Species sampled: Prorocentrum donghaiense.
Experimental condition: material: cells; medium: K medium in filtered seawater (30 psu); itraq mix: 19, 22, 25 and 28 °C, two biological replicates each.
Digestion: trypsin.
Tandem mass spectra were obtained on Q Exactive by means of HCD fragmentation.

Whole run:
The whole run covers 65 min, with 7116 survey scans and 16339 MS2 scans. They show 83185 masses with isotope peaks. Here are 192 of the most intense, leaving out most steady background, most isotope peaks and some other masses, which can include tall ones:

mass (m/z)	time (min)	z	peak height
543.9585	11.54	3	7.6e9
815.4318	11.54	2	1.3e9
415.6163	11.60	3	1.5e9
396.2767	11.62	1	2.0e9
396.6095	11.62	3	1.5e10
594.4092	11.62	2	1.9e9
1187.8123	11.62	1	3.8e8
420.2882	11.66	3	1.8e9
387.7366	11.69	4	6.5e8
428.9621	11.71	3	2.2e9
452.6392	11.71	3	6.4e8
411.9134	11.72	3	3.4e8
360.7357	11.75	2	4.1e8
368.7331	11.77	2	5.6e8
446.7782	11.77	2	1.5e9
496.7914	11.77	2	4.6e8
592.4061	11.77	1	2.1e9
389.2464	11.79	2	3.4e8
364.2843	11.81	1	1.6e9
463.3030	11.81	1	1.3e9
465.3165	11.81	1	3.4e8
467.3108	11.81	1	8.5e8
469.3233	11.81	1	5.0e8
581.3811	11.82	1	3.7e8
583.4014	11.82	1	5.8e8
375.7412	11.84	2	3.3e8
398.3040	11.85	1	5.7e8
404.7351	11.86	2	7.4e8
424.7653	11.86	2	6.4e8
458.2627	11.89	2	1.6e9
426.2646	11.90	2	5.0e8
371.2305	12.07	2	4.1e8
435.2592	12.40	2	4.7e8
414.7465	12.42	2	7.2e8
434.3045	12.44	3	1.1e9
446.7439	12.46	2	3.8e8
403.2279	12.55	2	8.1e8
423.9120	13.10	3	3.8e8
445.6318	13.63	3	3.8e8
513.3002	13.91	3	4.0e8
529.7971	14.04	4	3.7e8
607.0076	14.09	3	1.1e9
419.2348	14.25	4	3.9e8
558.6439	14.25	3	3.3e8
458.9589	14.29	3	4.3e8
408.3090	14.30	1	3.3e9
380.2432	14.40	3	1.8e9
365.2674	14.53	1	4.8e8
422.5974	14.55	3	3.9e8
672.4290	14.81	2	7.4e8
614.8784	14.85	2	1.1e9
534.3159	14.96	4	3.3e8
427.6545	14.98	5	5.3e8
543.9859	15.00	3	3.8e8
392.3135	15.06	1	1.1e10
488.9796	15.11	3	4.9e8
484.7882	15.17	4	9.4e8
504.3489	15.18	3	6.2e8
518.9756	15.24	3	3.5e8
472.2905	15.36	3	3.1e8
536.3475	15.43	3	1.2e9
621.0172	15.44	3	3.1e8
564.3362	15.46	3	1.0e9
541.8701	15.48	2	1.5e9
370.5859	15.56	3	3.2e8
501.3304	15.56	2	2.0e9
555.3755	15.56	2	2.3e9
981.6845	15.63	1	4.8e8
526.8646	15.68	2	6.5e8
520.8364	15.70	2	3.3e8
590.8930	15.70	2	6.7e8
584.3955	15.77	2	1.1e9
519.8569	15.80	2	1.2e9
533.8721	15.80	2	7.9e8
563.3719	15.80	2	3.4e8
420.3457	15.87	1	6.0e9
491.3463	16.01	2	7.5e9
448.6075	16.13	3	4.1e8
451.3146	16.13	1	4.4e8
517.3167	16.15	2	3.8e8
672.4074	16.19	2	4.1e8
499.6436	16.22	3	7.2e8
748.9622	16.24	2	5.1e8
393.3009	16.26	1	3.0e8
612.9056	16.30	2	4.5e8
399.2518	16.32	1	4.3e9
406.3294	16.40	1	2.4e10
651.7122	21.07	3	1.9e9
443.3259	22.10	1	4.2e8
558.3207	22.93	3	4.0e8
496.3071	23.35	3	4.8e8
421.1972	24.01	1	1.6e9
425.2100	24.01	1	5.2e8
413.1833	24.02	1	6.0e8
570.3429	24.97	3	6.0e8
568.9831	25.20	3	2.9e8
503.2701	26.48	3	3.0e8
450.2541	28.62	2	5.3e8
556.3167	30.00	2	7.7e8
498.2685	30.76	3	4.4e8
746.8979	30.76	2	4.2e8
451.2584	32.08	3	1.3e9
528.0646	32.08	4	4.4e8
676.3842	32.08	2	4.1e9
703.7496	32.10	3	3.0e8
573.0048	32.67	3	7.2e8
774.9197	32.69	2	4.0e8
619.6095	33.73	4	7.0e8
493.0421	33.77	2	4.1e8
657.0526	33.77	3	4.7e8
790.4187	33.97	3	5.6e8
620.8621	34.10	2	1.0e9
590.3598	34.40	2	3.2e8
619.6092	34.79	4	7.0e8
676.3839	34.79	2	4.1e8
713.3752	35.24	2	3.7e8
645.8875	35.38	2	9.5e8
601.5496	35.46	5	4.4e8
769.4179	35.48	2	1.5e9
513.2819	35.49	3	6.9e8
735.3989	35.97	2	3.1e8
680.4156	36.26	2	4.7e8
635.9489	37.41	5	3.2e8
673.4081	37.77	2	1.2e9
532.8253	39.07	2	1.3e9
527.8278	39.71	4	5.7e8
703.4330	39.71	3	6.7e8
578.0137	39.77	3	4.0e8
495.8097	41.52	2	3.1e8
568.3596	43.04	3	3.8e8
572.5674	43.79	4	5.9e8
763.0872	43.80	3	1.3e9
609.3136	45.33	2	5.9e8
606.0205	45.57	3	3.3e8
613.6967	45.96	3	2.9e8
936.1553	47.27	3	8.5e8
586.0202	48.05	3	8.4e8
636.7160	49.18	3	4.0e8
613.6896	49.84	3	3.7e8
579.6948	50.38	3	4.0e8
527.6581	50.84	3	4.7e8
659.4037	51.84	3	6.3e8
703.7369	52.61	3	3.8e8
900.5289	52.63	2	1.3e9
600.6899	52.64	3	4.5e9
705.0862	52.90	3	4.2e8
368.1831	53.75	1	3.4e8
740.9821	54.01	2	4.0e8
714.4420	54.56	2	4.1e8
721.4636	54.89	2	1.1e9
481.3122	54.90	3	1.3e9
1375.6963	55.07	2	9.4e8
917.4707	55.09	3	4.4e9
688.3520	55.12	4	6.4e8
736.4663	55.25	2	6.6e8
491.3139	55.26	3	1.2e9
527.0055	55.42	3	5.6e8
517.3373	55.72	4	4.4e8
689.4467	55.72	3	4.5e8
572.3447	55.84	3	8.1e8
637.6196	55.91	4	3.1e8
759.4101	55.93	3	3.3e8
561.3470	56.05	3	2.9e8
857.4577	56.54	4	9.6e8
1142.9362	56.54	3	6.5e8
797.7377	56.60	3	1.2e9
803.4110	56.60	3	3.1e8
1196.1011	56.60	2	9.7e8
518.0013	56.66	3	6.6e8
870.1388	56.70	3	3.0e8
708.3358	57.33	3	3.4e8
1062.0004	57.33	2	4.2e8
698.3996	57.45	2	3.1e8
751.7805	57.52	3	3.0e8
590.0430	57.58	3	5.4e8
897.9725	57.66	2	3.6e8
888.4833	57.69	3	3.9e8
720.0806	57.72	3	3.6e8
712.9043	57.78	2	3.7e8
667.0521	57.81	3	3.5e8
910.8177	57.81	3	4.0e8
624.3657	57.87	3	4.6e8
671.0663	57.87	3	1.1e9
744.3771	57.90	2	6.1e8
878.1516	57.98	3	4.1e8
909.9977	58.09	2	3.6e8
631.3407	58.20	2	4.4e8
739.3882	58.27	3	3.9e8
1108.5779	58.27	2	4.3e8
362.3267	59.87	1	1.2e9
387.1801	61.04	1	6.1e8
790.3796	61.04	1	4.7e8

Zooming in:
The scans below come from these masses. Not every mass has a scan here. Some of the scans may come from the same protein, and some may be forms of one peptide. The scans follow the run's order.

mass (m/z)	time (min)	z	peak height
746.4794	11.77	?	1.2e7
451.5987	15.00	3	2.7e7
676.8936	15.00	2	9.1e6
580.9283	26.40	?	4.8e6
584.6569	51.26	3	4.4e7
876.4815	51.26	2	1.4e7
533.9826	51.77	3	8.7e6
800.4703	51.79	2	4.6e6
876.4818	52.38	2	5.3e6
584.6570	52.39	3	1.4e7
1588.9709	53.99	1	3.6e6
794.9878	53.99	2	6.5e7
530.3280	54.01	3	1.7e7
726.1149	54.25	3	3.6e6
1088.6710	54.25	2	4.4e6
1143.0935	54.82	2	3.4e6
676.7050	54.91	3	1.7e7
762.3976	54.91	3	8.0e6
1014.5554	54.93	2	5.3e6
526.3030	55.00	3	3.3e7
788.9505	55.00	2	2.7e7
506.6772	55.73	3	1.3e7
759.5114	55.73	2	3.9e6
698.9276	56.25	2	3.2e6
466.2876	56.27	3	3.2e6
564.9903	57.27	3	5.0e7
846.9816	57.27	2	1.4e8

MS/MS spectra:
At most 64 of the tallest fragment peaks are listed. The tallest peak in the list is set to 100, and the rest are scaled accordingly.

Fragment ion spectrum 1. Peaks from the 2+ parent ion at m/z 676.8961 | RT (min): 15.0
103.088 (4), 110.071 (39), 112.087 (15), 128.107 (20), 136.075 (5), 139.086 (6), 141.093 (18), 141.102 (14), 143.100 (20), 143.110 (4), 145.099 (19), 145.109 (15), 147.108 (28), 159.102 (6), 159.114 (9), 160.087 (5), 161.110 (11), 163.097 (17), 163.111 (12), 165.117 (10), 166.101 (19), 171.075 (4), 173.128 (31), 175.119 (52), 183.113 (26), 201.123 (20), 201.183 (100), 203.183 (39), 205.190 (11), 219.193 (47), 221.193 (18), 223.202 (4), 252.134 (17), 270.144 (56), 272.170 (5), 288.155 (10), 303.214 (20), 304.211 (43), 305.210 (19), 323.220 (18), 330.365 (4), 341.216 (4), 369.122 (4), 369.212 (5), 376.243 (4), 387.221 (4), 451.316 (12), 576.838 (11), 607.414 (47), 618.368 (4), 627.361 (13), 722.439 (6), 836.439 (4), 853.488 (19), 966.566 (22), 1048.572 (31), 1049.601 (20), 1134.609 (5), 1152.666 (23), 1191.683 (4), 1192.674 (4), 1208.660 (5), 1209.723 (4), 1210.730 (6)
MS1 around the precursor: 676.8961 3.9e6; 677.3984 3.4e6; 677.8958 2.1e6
Peak assignments: y1 = 175.119 | y2 = 607.414 | y3 = 722.439 | y4 = 853.488 | y5 = 966.566 | y7 = 1152.666 | y7++ = 576.838 | y8++ = 627.361 | b2 = 201.123 | b3 = 288.155 | b4 = 387.221 | y8-H2O++ = 618.368 | b2-H2O = 183.113 | b3-H2O = 270.144 | b4-H2O = 369.212 | a2 = 173.128 | imm R-NH3 = 112.087 | intact tag = 305.210
Assignment: VTSVLMDK(itraq8)R
Reliability: 99%
From: Alanine--tRNA ligase (PCOR1329_LOCUS26152, A0ABN9S382, Prorocentrum cordatum)

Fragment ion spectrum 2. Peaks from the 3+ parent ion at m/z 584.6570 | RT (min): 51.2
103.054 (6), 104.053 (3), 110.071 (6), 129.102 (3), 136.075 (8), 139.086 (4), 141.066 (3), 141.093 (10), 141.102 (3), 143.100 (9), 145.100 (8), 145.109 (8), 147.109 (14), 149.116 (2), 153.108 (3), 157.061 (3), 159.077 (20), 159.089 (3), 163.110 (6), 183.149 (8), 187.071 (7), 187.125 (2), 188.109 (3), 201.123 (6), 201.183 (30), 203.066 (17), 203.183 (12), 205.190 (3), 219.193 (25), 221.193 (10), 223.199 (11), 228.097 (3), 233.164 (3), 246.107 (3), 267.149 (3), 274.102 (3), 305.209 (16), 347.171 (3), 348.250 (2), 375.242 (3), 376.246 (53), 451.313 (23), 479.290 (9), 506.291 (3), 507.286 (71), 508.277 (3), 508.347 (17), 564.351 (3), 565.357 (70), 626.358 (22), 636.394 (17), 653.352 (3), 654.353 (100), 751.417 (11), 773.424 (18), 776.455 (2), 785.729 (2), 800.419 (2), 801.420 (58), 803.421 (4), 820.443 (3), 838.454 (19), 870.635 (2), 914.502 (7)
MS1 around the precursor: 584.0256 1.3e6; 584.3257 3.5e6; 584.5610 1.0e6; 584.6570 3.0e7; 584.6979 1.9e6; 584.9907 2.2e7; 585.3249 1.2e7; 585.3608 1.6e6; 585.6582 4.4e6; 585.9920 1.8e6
Peak assignments: y1 = 451.313 | y3 = 565.357 | y4 = 636.394 | y5 = 751.417 | y6 = 838.454 | b1 = 376.246 | b2 = 507.286 | b3 = 654.353 | b4 = 801.420 | b5 = 914.502 | y6-H2O = 820.443 | a1 = 348.250 | a2 = 479.290 | a3 = 626.358 | a4 = 773.424 | int(N(deam)A-CO) = 159.077 | int(N(deam)A) = 187.071 | int(IS) = 201.123 | int(SN(deam)) = 203.066 | int(SN(deam)A) = 274.102 | imm M = 104.053 | intact tag = 305.209
Assignment: (itraq8)-AMFFISN(deam)AGGK(itraq8)
Reliability: 90%
From: Alanine--tRNA ligase (PCOR1329_LOCUS26152, A0ABN9S382, Prorocentrum cordatum)

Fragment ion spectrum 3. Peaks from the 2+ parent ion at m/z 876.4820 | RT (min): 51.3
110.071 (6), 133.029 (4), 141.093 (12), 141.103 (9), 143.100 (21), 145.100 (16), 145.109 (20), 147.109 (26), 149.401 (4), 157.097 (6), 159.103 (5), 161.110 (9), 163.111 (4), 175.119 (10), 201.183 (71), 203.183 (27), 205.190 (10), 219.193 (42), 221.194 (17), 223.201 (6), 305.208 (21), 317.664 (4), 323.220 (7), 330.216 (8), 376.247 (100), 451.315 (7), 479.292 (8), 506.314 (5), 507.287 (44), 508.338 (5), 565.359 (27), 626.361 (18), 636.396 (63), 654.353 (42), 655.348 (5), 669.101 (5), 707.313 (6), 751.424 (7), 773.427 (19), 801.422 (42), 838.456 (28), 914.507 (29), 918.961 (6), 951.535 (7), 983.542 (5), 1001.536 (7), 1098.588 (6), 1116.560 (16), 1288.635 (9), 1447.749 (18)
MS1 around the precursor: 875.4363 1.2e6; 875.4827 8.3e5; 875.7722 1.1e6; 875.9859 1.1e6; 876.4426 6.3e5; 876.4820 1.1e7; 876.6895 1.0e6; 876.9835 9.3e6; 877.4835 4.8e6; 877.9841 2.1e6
Same neutral mass as scan 2, in a different charge state and at about the same time. Shared peaks include scan 2's b3, b4, b5, y1, y3, y4, y5 and y6.
Peak assignments: y1 = 451.315 | y2 = 508.338 | y3 = 565.359 | y4 = 636.396 | y5 = 751.424 | y6 = 838.456 | y7 = 951.535 | y8 = 1098.588 | b1 = 376.247 | b2 = 507.287 | b3 = 654.353 | b4 = 801.422 | b5 = 914.507 | b6 = 1001.536 | b7 = 1116.560 | a2 = 479.292 | a3 = 626.361 | a4 = 773.427
Assignment: (itraq8)-AMFFISN(deam)AGGK(itraq8)
Reliability: 99%
From: Alanine--tRNA ligase (PCOR1329_LOCUS26152, A0ABN9S382, Prorocentrum cordatum)

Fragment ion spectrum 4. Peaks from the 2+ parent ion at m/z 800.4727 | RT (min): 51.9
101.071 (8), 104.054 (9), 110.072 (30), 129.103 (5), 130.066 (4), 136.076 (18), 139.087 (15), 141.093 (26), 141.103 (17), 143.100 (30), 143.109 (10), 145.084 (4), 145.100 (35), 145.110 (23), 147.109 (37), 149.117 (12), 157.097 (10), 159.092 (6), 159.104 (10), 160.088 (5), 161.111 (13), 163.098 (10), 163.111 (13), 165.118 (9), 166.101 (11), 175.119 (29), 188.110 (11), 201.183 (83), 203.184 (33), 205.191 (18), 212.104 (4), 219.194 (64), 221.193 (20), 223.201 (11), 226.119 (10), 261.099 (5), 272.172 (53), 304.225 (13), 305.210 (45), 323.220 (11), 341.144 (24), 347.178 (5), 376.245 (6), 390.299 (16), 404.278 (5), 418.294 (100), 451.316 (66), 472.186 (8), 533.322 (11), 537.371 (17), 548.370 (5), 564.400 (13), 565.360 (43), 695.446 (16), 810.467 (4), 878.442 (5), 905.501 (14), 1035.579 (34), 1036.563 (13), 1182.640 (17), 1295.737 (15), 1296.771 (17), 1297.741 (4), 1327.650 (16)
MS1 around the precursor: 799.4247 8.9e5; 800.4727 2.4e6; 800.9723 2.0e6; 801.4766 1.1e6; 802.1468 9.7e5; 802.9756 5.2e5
Peak assignments: y1 = 451.316 | y2 = 564.400 | y3 = 695.446 | y4 = 810.467 | y6 = 1035.579 | y7 = 1182.640 | b1 = 418.294 | b2 = 565.360 | b5 = 905.501 | a1 = 390.299 | a2 = 537.371 | int(PQD) = 341.144 | int(PQDM) = 472.186 | imm Q = 101.071 | imm M = 104.054 | intact tag = 305.210
Assignment: (itraq8)-IFPQDMLK(itraq8)
Reliability: 99%
From: Vacuolar proton pump subunit B (PCOR1329_LOCUS85538, A0ABN9YG72, Prorocentrum cordatum)

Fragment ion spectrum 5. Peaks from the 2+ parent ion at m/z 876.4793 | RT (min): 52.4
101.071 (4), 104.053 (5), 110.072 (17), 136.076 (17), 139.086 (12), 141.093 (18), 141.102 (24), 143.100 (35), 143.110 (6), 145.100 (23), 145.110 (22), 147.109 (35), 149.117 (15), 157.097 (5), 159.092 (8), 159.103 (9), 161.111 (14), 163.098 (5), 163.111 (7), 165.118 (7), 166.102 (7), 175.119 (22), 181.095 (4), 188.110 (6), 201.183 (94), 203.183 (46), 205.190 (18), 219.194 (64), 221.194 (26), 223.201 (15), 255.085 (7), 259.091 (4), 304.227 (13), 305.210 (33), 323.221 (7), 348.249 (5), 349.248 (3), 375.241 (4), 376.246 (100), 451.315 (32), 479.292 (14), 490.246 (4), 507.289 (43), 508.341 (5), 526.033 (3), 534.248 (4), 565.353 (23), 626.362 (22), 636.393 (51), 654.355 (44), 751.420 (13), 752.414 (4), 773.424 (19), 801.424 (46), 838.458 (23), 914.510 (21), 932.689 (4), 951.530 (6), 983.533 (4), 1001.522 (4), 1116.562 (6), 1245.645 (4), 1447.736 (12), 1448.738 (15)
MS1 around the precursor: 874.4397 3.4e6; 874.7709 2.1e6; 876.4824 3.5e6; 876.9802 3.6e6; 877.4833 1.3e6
The same neutral mass as scan 2, at another charge. Shared peaks include scan 2's b3, b4, b5, y1, y3, y4, y5 and y6.
Peak assignments: y1 = 451.315 | y2 = 508.341 | y3 = 565.353 | y4 = 636.393 | y5 = 751.420 | y6 = 838.458 | y7 = 951.530 | y9 = 1245.645 | b1 = 376.246 | b2 = 507.289 | b3 = 654.355 | b4 = 801.424 | b5 = 914.510 | b6 = 1001.522 | b7 = 1116.562 | b6-H2O = 983.533 | a1 = 348.249 | a2 = 479.292 | a3 = 626.362 | a4 = 773.424 | imm M = 104.053 | intact tag = 305.210
Assignment: (itraq8)-AMFFISN(deam)AGGK(itraq8)
Reliability: 99%
From: Alanine--tRNA ligase (PCOR1329_LOCUS26152, A0ABN9S382, Prorocentrum cordatum)

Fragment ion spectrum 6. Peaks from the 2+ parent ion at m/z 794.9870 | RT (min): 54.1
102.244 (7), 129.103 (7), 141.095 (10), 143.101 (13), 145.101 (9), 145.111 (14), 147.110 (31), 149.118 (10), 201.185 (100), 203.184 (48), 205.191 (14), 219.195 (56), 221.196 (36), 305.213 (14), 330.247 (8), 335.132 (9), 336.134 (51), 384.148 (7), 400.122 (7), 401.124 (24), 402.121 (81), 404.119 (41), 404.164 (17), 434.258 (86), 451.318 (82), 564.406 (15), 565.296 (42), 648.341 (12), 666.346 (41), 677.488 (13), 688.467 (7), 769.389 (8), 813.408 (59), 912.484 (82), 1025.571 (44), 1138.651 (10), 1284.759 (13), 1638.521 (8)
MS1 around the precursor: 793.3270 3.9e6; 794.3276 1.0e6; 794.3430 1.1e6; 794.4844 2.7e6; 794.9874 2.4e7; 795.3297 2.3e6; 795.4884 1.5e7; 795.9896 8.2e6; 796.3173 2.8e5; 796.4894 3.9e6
Peak assignments: y1 = 451.318 | y2 = 564.406 | y3 = 677.488 | b1 = 434.258 | b2 = 565.296 | b3 = 666.346 | b4 = 813.408 | b5 = 912.484 | b6 = 1025.571 | b7 = 1138.651 | b3-H2O = 648.341 | intact tag = 305.213
Assignment: (itraq8)-EMTFVILK(itraq8)
Reliability: 90%
From: 3-hydroxyacyl-[acyl-carrier-protein] dehydratase (PCOR1329_LOCUS24154, A0ABN9RXF0, Prorocentrum cordatum)

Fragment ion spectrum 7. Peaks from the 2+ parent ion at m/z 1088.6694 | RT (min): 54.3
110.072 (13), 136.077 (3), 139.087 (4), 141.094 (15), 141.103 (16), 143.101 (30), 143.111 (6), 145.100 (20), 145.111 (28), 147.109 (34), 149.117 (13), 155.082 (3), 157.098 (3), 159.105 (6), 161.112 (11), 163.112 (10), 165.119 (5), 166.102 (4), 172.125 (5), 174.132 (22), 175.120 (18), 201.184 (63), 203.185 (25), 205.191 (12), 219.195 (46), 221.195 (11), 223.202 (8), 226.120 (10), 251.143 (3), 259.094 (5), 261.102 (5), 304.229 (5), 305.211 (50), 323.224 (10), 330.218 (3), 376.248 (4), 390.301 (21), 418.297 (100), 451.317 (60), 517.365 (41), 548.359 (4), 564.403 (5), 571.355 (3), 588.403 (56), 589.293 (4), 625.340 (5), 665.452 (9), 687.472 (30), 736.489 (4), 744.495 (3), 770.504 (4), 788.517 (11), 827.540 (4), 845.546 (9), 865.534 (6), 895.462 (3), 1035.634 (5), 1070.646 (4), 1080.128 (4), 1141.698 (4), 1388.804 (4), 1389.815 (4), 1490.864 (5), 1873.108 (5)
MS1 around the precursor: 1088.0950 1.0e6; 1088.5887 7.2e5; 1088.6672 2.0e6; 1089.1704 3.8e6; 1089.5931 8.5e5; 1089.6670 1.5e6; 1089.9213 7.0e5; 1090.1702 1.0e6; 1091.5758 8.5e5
Peak assignments: y1 = 451.317 | y2 = 564.403 | y3 = 665.452 | y4 = 736.489 | y5 = 865.534 | y7 = 1035.634 | y11 = 1388.804 | b1 = 418.297 | b2 = 517.365 | b3 = 588.403 | b4 = 687.472 | b5 = 788.517 | b6 = 845.546 | b8 = 1070.646 | b9 = 1141.698 | b5-H2O = 770.504 | b6-H2O = 827.540 | a1 = 390.301 | int(GP) = 155.082 | int(PQ) = 226.120 | intact tag = 305.211 | y11 iso1 = 1389.815
Assignment: (itraq8)-IVAVTGPQAAVEATLK(itraq8)
Reliability: 90%
From: Alanine--tRNA ligase (PCOR1329_LOCUS26152, A0ABN9S382, Prorocentrum cordatum)

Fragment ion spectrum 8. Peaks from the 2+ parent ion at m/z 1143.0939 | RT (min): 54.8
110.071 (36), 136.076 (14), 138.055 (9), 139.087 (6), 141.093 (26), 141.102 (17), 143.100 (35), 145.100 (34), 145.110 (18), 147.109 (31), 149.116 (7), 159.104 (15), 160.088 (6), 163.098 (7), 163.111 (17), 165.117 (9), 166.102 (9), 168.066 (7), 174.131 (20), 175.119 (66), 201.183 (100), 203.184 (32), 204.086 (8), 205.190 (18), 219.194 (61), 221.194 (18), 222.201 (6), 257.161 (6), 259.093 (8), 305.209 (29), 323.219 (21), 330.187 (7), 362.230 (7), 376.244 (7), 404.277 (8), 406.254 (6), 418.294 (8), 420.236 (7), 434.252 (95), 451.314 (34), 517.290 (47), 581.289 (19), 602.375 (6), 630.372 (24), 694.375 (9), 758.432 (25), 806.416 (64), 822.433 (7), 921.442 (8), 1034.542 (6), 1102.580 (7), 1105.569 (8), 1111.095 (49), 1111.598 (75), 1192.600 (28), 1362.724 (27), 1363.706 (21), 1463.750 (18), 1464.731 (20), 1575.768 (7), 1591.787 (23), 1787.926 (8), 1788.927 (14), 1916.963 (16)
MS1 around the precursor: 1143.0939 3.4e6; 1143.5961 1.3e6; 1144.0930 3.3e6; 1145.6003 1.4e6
Peak assignments: y1 = 175.119 | y7 = 806.416 | y8 = 921.442 | y9 = 1034.542 | y10 = 1105.569 | y11 = 1192.600 | y13 = 1362.724 | y14 = 1463.750 | y15 = 1591.787 | b1 = 434.252 | b2 = 581.289 | b3 = 694.375 | b4 = 822.433 | y2-NH3 = 257.161 | y17-CH4SO = 1787.926 | b2-CH4SO = 517.290 | b3-CH4SO = 630.372 | b4-CH4SO = 758.432 | a1 = 406.254 | precursor-CH4SO++ = 1111.095 | precursor-CH4SO++ iso1 = 1111.598 | y17-CH4SO iso1 = 1788.927
Assignment: (itraq8)-EM(ox)IQTGISAIDTMNSVVR
Reliability: 99%
From: Vacuolar proton pump subunit B (PCOR1329_LOCUS85538, A0ABN9YG72, Prorocentrum cordatum)

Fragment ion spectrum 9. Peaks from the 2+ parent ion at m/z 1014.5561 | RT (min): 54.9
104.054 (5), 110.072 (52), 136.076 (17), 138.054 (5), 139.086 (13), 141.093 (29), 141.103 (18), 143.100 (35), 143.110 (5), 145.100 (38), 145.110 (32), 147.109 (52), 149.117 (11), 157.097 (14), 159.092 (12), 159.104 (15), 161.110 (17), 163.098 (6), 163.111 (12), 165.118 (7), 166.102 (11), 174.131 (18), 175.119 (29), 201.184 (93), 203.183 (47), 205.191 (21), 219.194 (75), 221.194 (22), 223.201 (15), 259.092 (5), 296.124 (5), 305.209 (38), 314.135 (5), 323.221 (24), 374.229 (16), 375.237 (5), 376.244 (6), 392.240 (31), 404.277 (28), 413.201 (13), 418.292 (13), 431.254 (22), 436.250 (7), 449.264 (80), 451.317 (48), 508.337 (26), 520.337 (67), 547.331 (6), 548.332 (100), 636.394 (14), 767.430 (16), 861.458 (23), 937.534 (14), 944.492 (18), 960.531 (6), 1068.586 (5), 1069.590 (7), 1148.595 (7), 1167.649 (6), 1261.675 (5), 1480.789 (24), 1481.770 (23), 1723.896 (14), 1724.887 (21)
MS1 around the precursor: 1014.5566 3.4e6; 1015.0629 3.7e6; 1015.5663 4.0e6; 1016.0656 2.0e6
Peak assignments: y1 = 451.317 | y2 = 508.337 | y3 = 636.394 | y4 = 767.430 | y6 = 937.534 | y7 = 1068.586 | y8 = 1167.649 | y11 = 1480.789 | b1 = 392.240 | b2 = 449.264 | b3 = 548.332 | b6 = 861.458 | b7 = 960.531 | b9 = 1148.595 | b10 = 1261.675 | b2-H2O = 431.254 | a3 = 520.337 | int(PSE-H2O) = 296.124 | int(PSE) = 314.135 | int(VPSE) = 413.201 | imm M = 104.054 | intact tag = 305.209
Assignment: (itraq8)-SGVPSEVMGLMQGK(itraq8)
Reliability: 99%
From: MPN domain-containing protein (PCOR1329_LOCUS83784, A0ABN9YD50, Prorocentrum cordatum)

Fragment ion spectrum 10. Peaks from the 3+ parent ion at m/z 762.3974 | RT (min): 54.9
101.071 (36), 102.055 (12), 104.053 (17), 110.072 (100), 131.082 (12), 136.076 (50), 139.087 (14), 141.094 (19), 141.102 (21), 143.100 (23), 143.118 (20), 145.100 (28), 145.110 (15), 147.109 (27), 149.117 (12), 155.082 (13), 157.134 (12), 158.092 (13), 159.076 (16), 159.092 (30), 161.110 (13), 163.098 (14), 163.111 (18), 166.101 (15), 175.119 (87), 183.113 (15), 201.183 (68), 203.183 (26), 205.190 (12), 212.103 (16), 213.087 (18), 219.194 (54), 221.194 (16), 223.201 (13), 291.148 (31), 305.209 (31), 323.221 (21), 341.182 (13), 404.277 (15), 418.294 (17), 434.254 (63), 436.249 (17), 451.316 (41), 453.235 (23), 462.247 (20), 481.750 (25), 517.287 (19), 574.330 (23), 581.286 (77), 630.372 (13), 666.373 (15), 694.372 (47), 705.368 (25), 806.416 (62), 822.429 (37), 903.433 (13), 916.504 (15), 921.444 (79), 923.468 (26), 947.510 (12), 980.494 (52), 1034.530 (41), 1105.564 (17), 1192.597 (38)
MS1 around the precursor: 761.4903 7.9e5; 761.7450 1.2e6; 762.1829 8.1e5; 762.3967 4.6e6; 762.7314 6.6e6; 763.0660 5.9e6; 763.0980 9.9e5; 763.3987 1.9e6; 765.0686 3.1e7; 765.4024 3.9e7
The same neutral mass as scan 8, at another charge and at about the same time. Shared peaks include that scan's b3, b4, y1, y7, y8, y9, y10 and y11.
Peak assignments: y1 = 175.119 | y5 = 574.330 | y6 = 705.368 | y7 = 806.416 | y8 = 921.444 | y9 = 1034.530 | y10 = 1105.564 | y11 = 1192.597 | b1 = 434.254 | b2 = 581.286 | b3 = 694.372 | b4 = 822.429 | b5 = 923.468 | b6 = 980.494 | y1-NH3 = 158.092 | y8-H2O = 903.433 | b2-CH4SO = 517.287 | b3-CH4SO = 630.372 | b6-CH4SO = 916.504 | a3 = 666.373 | int(TG-CO) = 131.082 | int(TG) = 159.076 | imm Q = 101.071 | imm E = 102.055 | imm M = 104.053 | intact tag = 305.209
Assignment: (itraq8)-EM(ox)IQTGISAIDTMNSVVR
Reliability: 99%
From: Vacuolar proton pump subunit B (PCOR1329_LOCUS85538, A0ABN9YG72, Prorocentrum cordatum)

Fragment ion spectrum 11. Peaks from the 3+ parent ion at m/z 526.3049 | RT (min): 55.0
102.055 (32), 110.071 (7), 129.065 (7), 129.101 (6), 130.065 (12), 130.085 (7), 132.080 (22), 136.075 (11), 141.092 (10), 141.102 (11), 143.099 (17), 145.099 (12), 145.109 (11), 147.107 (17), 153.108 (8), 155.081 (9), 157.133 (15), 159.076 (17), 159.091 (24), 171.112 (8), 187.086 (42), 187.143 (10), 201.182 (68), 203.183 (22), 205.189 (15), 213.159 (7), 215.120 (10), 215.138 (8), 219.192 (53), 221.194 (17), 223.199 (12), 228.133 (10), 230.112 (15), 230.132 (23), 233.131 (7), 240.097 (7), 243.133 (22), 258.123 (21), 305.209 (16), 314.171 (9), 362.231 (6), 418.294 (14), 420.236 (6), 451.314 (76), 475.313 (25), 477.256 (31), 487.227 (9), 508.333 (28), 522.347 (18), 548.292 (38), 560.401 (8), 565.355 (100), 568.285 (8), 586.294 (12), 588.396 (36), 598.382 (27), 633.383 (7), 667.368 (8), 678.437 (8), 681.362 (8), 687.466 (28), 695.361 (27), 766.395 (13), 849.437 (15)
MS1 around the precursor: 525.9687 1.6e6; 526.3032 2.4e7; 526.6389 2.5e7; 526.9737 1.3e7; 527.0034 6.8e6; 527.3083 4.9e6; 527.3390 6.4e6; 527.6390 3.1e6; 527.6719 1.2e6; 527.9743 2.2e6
Peak assignments: y1 = 451.314 | y2 = 508.333 | y3 = 565.355 | y4 = 678.437 | b2 = 258.123 | b5 = 487.227 | b6 = 586.294 | b6-H2O = 568.285 | b7-H2O = 681.362 | int(GAV) = 228.133 | int(TGA) = 230.112 | int(LEA) = 314.171 | imm E = 102.055 | imm W = 159.091 | intact tag = 305.209
Assignment: AWTGAVLEAIGGK(itraq8)
Reliability: 99%
From: Alanine--tRNA ligase (PCOR1329_LOCUS26152, A0ABN9S382, Prorocentrum cordatum)

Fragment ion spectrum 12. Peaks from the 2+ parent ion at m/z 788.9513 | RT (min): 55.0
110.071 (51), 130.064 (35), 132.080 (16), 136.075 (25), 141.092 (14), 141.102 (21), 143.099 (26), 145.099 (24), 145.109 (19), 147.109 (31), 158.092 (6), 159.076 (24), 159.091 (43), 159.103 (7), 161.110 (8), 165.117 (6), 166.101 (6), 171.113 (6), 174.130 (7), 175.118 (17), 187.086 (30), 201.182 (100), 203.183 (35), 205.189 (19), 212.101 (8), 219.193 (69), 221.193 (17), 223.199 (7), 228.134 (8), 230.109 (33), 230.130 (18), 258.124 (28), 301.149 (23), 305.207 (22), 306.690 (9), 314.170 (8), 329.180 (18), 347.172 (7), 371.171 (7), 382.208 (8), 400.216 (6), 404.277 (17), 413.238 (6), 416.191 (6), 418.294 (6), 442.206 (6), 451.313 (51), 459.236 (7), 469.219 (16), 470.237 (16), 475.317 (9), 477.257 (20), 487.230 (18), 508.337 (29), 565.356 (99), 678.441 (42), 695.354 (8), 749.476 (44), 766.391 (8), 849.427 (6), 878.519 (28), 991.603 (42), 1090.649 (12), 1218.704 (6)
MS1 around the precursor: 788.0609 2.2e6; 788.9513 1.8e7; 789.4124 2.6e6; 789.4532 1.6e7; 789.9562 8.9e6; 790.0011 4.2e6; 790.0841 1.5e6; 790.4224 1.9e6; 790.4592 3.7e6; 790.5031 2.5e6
The same neutral mass as scan 11, at another charge and at about the same time. Recurring here: that scan's b2, b5, y1, y2, y3 and y4.
Peak assignments: y1 = 451.313 | y2 = 508.337 | y3 = 565.356 | y4 = 678.441 | y5 = 749.476 | y6 = 878.519 | y7 = 991.603 | b2 = 258.124 | b4 = 416.191 | b5 = 487.230 | b5-H2O = 469.219 | a2 = 230.130 | a5 = 459.236 | int(GAV) = 228.134 | int(LEA) = 314.170 | int(TGAV) = 329.180 | int(AVLE) = 413.238 | imm W = 159.091
Assignment: AWTGAVLEAIGGK(itraq8)
Reliability: 99%
From: Alanine--tRNA ligase (PCOR1329_LOCUS26152, A0ABN9S382, Prorocentrum cordatum)

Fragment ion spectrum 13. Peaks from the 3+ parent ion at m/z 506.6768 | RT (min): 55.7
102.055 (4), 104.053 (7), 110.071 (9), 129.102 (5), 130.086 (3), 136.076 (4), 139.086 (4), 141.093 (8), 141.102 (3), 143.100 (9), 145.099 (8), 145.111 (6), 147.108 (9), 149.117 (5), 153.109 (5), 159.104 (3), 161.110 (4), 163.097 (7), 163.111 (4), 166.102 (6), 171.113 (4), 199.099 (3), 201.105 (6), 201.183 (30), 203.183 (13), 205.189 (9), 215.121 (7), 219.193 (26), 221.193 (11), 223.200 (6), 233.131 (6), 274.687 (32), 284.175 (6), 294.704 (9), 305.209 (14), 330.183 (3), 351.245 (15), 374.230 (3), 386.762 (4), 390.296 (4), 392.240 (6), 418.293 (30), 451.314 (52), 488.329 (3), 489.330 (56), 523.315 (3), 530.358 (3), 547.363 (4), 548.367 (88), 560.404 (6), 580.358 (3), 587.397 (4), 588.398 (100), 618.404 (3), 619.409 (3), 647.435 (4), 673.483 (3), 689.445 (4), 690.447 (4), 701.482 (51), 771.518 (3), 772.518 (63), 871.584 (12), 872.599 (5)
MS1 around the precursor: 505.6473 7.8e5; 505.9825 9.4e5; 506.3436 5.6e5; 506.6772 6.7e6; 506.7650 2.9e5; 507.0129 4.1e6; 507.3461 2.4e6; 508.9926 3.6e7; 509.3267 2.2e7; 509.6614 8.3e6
Peak assignments: y1 = 451.314 | y2 = 548.367 | y2++ = 274.687 | y3 = 647.435 | b1 = 418.293 | b2 = 489.330 | b3 = 588.398 | b4 = 701.482 | b5 = 772.518 | b6 = 871.584 | y2-H2O = 530.358 | a1 = 390.296 | a3 = 560.404 | a4 = 673.483 | int(AV) = 171.113 | intact tag = 305.209
Assignment: (itraq8)-LAVLAVVPK(itraq8)
Reliability: 99%
From: Alanine--tRNA ligase (PCOR1329_LOCUS26152, A0ABN9S382, Prorocentrum cordatum)

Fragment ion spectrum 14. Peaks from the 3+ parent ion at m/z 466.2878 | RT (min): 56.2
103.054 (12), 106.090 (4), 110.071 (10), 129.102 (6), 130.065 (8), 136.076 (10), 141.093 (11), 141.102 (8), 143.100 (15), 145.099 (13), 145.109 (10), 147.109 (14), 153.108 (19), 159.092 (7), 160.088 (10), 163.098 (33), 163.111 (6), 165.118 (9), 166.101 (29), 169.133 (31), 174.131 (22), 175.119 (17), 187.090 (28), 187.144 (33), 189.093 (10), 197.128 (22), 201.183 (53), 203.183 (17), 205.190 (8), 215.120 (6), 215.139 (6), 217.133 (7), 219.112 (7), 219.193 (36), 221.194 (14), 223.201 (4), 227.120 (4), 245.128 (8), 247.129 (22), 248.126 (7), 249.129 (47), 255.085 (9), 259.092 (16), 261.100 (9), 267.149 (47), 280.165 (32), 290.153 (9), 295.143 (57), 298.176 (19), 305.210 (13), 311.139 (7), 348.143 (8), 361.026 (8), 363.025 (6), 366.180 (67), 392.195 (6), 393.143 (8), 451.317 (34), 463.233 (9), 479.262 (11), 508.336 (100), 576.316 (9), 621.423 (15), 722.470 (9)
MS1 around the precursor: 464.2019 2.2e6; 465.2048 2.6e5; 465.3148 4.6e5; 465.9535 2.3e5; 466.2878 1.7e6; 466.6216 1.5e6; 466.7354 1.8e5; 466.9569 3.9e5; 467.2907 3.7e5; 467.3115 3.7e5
Peak assignments: y1 = 451.317 | y2 = 508.336 | y3 = 621.423 | y4 = 722.470 | b2 = 295.143 | b3 = 366.180 | b4 = 479.262 | b5 = 576.316 | a2 = 267.149 | int(PVT-H2O) = 280.165 | int(PVT) = 298.176 | intact tag = 305.210
Assignment: FFALPVTLGK(itraq8)
Reliability: 99%
From: Lactate/malate dehydrogenase C-terminal domain-containing protein (PCOR1329_LOCUS17916, A0ABN9R777, Prorocentrum cordatum)

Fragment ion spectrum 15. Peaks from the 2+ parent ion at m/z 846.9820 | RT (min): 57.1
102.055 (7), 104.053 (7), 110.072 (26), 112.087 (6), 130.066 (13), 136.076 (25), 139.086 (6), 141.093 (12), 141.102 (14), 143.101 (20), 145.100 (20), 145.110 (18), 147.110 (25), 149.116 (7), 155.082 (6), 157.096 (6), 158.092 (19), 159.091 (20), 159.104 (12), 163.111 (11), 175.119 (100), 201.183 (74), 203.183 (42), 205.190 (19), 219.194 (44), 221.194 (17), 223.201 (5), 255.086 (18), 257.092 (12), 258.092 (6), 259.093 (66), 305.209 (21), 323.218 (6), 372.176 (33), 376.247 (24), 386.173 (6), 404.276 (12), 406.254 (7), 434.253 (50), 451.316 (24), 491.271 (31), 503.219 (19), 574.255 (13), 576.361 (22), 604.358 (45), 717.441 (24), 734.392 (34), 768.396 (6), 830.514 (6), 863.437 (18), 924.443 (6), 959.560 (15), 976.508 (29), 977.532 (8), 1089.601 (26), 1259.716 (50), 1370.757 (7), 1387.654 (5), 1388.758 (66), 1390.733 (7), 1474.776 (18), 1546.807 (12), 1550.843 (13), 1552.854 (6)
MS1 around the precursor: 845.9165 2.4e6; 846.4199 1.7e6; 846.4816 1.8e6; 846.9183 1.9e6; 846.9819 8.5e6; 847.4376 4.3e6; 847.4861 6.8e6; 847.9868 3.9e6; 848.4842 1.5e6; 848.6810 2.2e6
Peak assignments: y1 = 175.119 | y6 = 734.392 | y7 = 863.437 | y8 = 976.508 | y9 = 1089.601 | y11 = 1259.716 | b1 = 434.253 | b2 = 491.271 | b3 = 604.358 | b4 = 717.441 | b5 = 830.514 | b6 = 959.560 | y1-NH3 = 158.092 | b10-NH3 = 1388.758 | a1 = 406.254 | a3 = 576.361 | imm E = 102.055 | imm R-NH3 = 112.087 | intact tag = 305.209
Assignment: (itraq8)-EGLILEANNFLR
Reliability: 99%
From: Alanine--tRNA ligase (PCOR1329_LOCUS26152, A0ABN9S382, Prorocentrum cordatum)

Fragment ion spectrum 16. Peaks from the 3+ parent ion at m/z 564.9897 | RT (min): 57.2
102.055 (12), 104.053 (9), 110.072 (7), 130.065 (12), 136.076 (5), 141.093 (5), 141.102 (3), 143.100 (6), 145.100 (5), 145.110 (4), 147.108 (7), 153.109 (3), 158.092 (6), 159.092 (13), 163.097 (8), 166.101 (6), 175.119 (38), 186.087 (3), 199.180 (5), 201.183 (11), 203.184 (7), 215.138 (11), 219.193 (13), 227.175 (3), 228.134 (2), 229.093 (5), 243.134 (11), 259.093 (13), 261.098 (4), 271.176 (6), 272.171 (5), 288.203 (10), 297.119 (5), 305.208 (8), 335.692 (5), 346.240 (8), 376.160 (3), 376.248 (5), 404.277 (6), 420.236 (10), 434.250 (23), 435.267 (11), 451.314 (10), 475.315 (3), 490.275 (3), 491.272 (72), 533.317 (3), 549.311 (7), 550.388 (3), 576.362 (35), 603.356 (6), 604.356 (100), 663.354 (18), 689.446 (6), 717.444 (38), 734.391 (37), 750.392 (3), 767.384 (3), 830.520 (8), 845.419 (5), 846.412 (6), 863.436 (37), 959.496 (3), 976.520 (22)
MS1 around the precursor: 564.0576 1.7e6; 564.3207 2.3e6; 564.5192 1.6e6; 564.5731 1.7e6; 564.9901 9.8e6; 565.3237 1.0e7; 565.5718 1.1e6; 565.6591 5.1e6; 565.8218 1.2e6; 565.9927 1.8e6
The same neutral mass as scan 15, at another charge and at about the same time. Shared peaks include scan 15's b2, b3, b4, b5, y1, y6, y7 and y8.
Peak assignments: y1 = 175.119 | y2 = 288.203 | y3 = 435.267 | y4 = 549.311 | y5 = 663.354 | y6 = 734.391 | y7 = 863.436 | y8 = 976.520 | b1 = 434.250 | b2 = 491.272 | b3 = 604.356 | b4 = 717.444 | b5 = 830.520 | y1-NH3 = 158.092 | y2-NH3 = 271.176 | y7-H2O = 845.419 | y7-NH3 = 846.412 | y8-NH3 = 959.496 | a3 = 576.362 | a4 = 689.446 | int(AN) = 186.087 | int(LI-CO) = 199.180 | int(LE-CO) = 215.138 | int(LI) = 227.175 | int(NN) = 229.093 | int(LE) = 243.134 | int(NNF) = 376.160 | imm E = 102.055 | intact tag = 305.208
Assignment: (itraq8)-EGLILEANNFLR
Reliability: 99%
From: Alanine--tRNA ligase (PCOR1329_LOCUS26152, A0ABN9S382, Prorocentrum cordatum)

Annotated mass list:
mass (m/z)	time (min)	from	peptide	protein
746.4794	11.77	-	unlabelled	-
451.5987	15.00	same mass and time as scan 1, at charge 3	VTSVLMDK(itraq8)R	Alanine--tRNA ligase (A0ABN9S382)
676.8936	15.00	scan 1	VTSVLMDK(itraq8)R	Alanine--tRNA ligase (A0ABN9S382)
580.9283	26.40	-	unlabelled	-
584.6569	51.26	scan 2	(itraq8)-AMFFISN(deam)AGGK(itraq8)	Alanine--tRNA ligase (A0ABN9S382)
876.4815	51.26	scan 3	(itraq8)-AMFFISN(deam)AGGK(itraq8)	Alanine--tRNA ligase (A0ABN9S382)
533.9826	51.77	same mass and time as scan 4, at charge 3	(itraq8)-IFPQDMLK(itraq8)	Vacuolar proton pump subunit B (A0ABN9YG72)
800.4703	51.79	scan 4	(itraq8)-IFPQDMLK(itraq8)	Vacuolar proton pump subunit B (A0ABN9YG72)
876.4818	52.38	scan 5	(itraq8)-AMFFISN(deam)AGGK(itraq8)	Alanine--tRNA ligase (A0ABN9S382)
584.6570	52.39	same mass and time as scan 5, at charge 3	(itraq8)-AMFFISN(deam)AGGK(itraq8)	Alanine--tRNA ligase (A0ABN9S382)
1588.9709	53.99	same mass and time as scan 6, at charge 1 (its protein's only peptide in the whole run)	(itraq8)-EMTFVILK(itraq8)	3-hydroxyacyl-[acyl-carrier-protein] dehydratase (A0ABN9RXF0) (rests on one peptide)
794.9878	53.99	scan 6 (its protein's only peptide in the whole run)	(itraq8)-EMTFVILK(itraq8)	3-hydroxyacyl-[acyl-carrier-protein] dehydratase (A0ABN9RXF0) (rests on one peptide)
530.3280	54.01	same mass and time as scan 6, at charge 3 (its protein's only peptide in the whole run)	(itraq8)-EMTFVILK(itraq8)	3-hydroxyacyl-[acyl-carrier-protein] dehydratase (A0ABN9RXF0) (rests on one peptide)
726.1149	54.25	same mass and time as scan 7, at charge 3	(itraq8)-IVAVTGPQAAVEATLK(itraq8)	Alanine--tRNA ligase (A0ABN9S382)
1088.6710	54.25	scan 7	(itraq8)-IVAVTGPQAAVEATLK(itraq8)	Alanine--tRNA ligase (A0ABN9S382)
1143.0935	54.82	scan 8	(itraq8)-EM(ox)IQTGISAIDTMNSVVR	Vacuolar proton pump subunit B (A0ABN9YG72)
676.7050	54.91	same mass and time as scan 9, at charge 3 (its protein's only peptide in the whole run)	(itraq8)-SGVPSEVMGLMQGK(itraq8)	MPN domain-containing protein (A0ABN9YD50) (rests on one peptide)
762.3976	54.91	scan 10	(itraq8)-EM(ox)IQTGISAIDTMNSVVR	Vacuolar proton pump subunit B (A0ABN9YG72)
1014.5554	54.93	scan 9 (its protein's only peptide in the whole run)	(itraq8)-SGVPSEVMGLMQGK(itraq8)	MPN domain-containing protein (A0ABN9YD50) (rests on one peptide)
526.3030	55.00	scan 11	AWTGAVLEAIGGK(itraq8)	Alanine--tRNA ligase (A0ABN9S382)
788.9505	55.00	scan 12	AWTGAVLEAIGGK(itraq8)	Alanine--tRNA ligase (A0ABN9S382)
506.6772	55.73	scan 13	(itraq8)-LAVLAVVPK(itraq8)	Alanine--tRNA ligase (A0ABN9S382)
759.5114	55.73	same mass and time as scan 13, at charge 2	(itraq8)-LAVLAVVPK(itraq8)	Alanine--tRNA ligase (A0ABN9S382)
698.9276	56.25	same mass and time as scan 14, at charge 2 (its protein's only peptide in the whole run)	FFALPVTLGK(itraq8)	Lactate/malate dehydrogenase C-terminal domain-containing protein (A0ABN9R777) (rests on one peptide)
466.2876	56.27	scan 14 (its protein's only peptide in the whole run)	FFALPVTLGK(itraq8)	Lactate/malate dehydrogenase C-terminal domain-containing protein (A0ABN9R777) (rests on one peptide)
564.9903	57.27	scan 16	(itraq8)-EGLILEANNFLR	Alanine--tRNA ligase (A0ABN9S382)
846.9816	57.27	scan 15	(itraq8)-EGLILEANNFLR	Alanine--tRNA ligase (A0ABN9S382)

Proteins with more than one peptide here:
- Scans 1, 2, 3, 5, 7, 11, 12, 13, 15 and 16: 6 peptides of Alanine--tRNA ligase (PCOR1329_LOCUS26152, A0ABN9S382, Prorocentrum cordatum). These scans cover residues 289-297, 787-802, 921-940, 950-962 and 1172-1183 of its 1208 residues.
- Scans 4, 8 and 10: 2 peptides of Vacuolar proton pump subunit B (PCOR1329_LOCUS85538, A0ABN9YG72, Prorocentrum cordatum). These scans cover residues 143-160 and 460-467 of its 493 residues.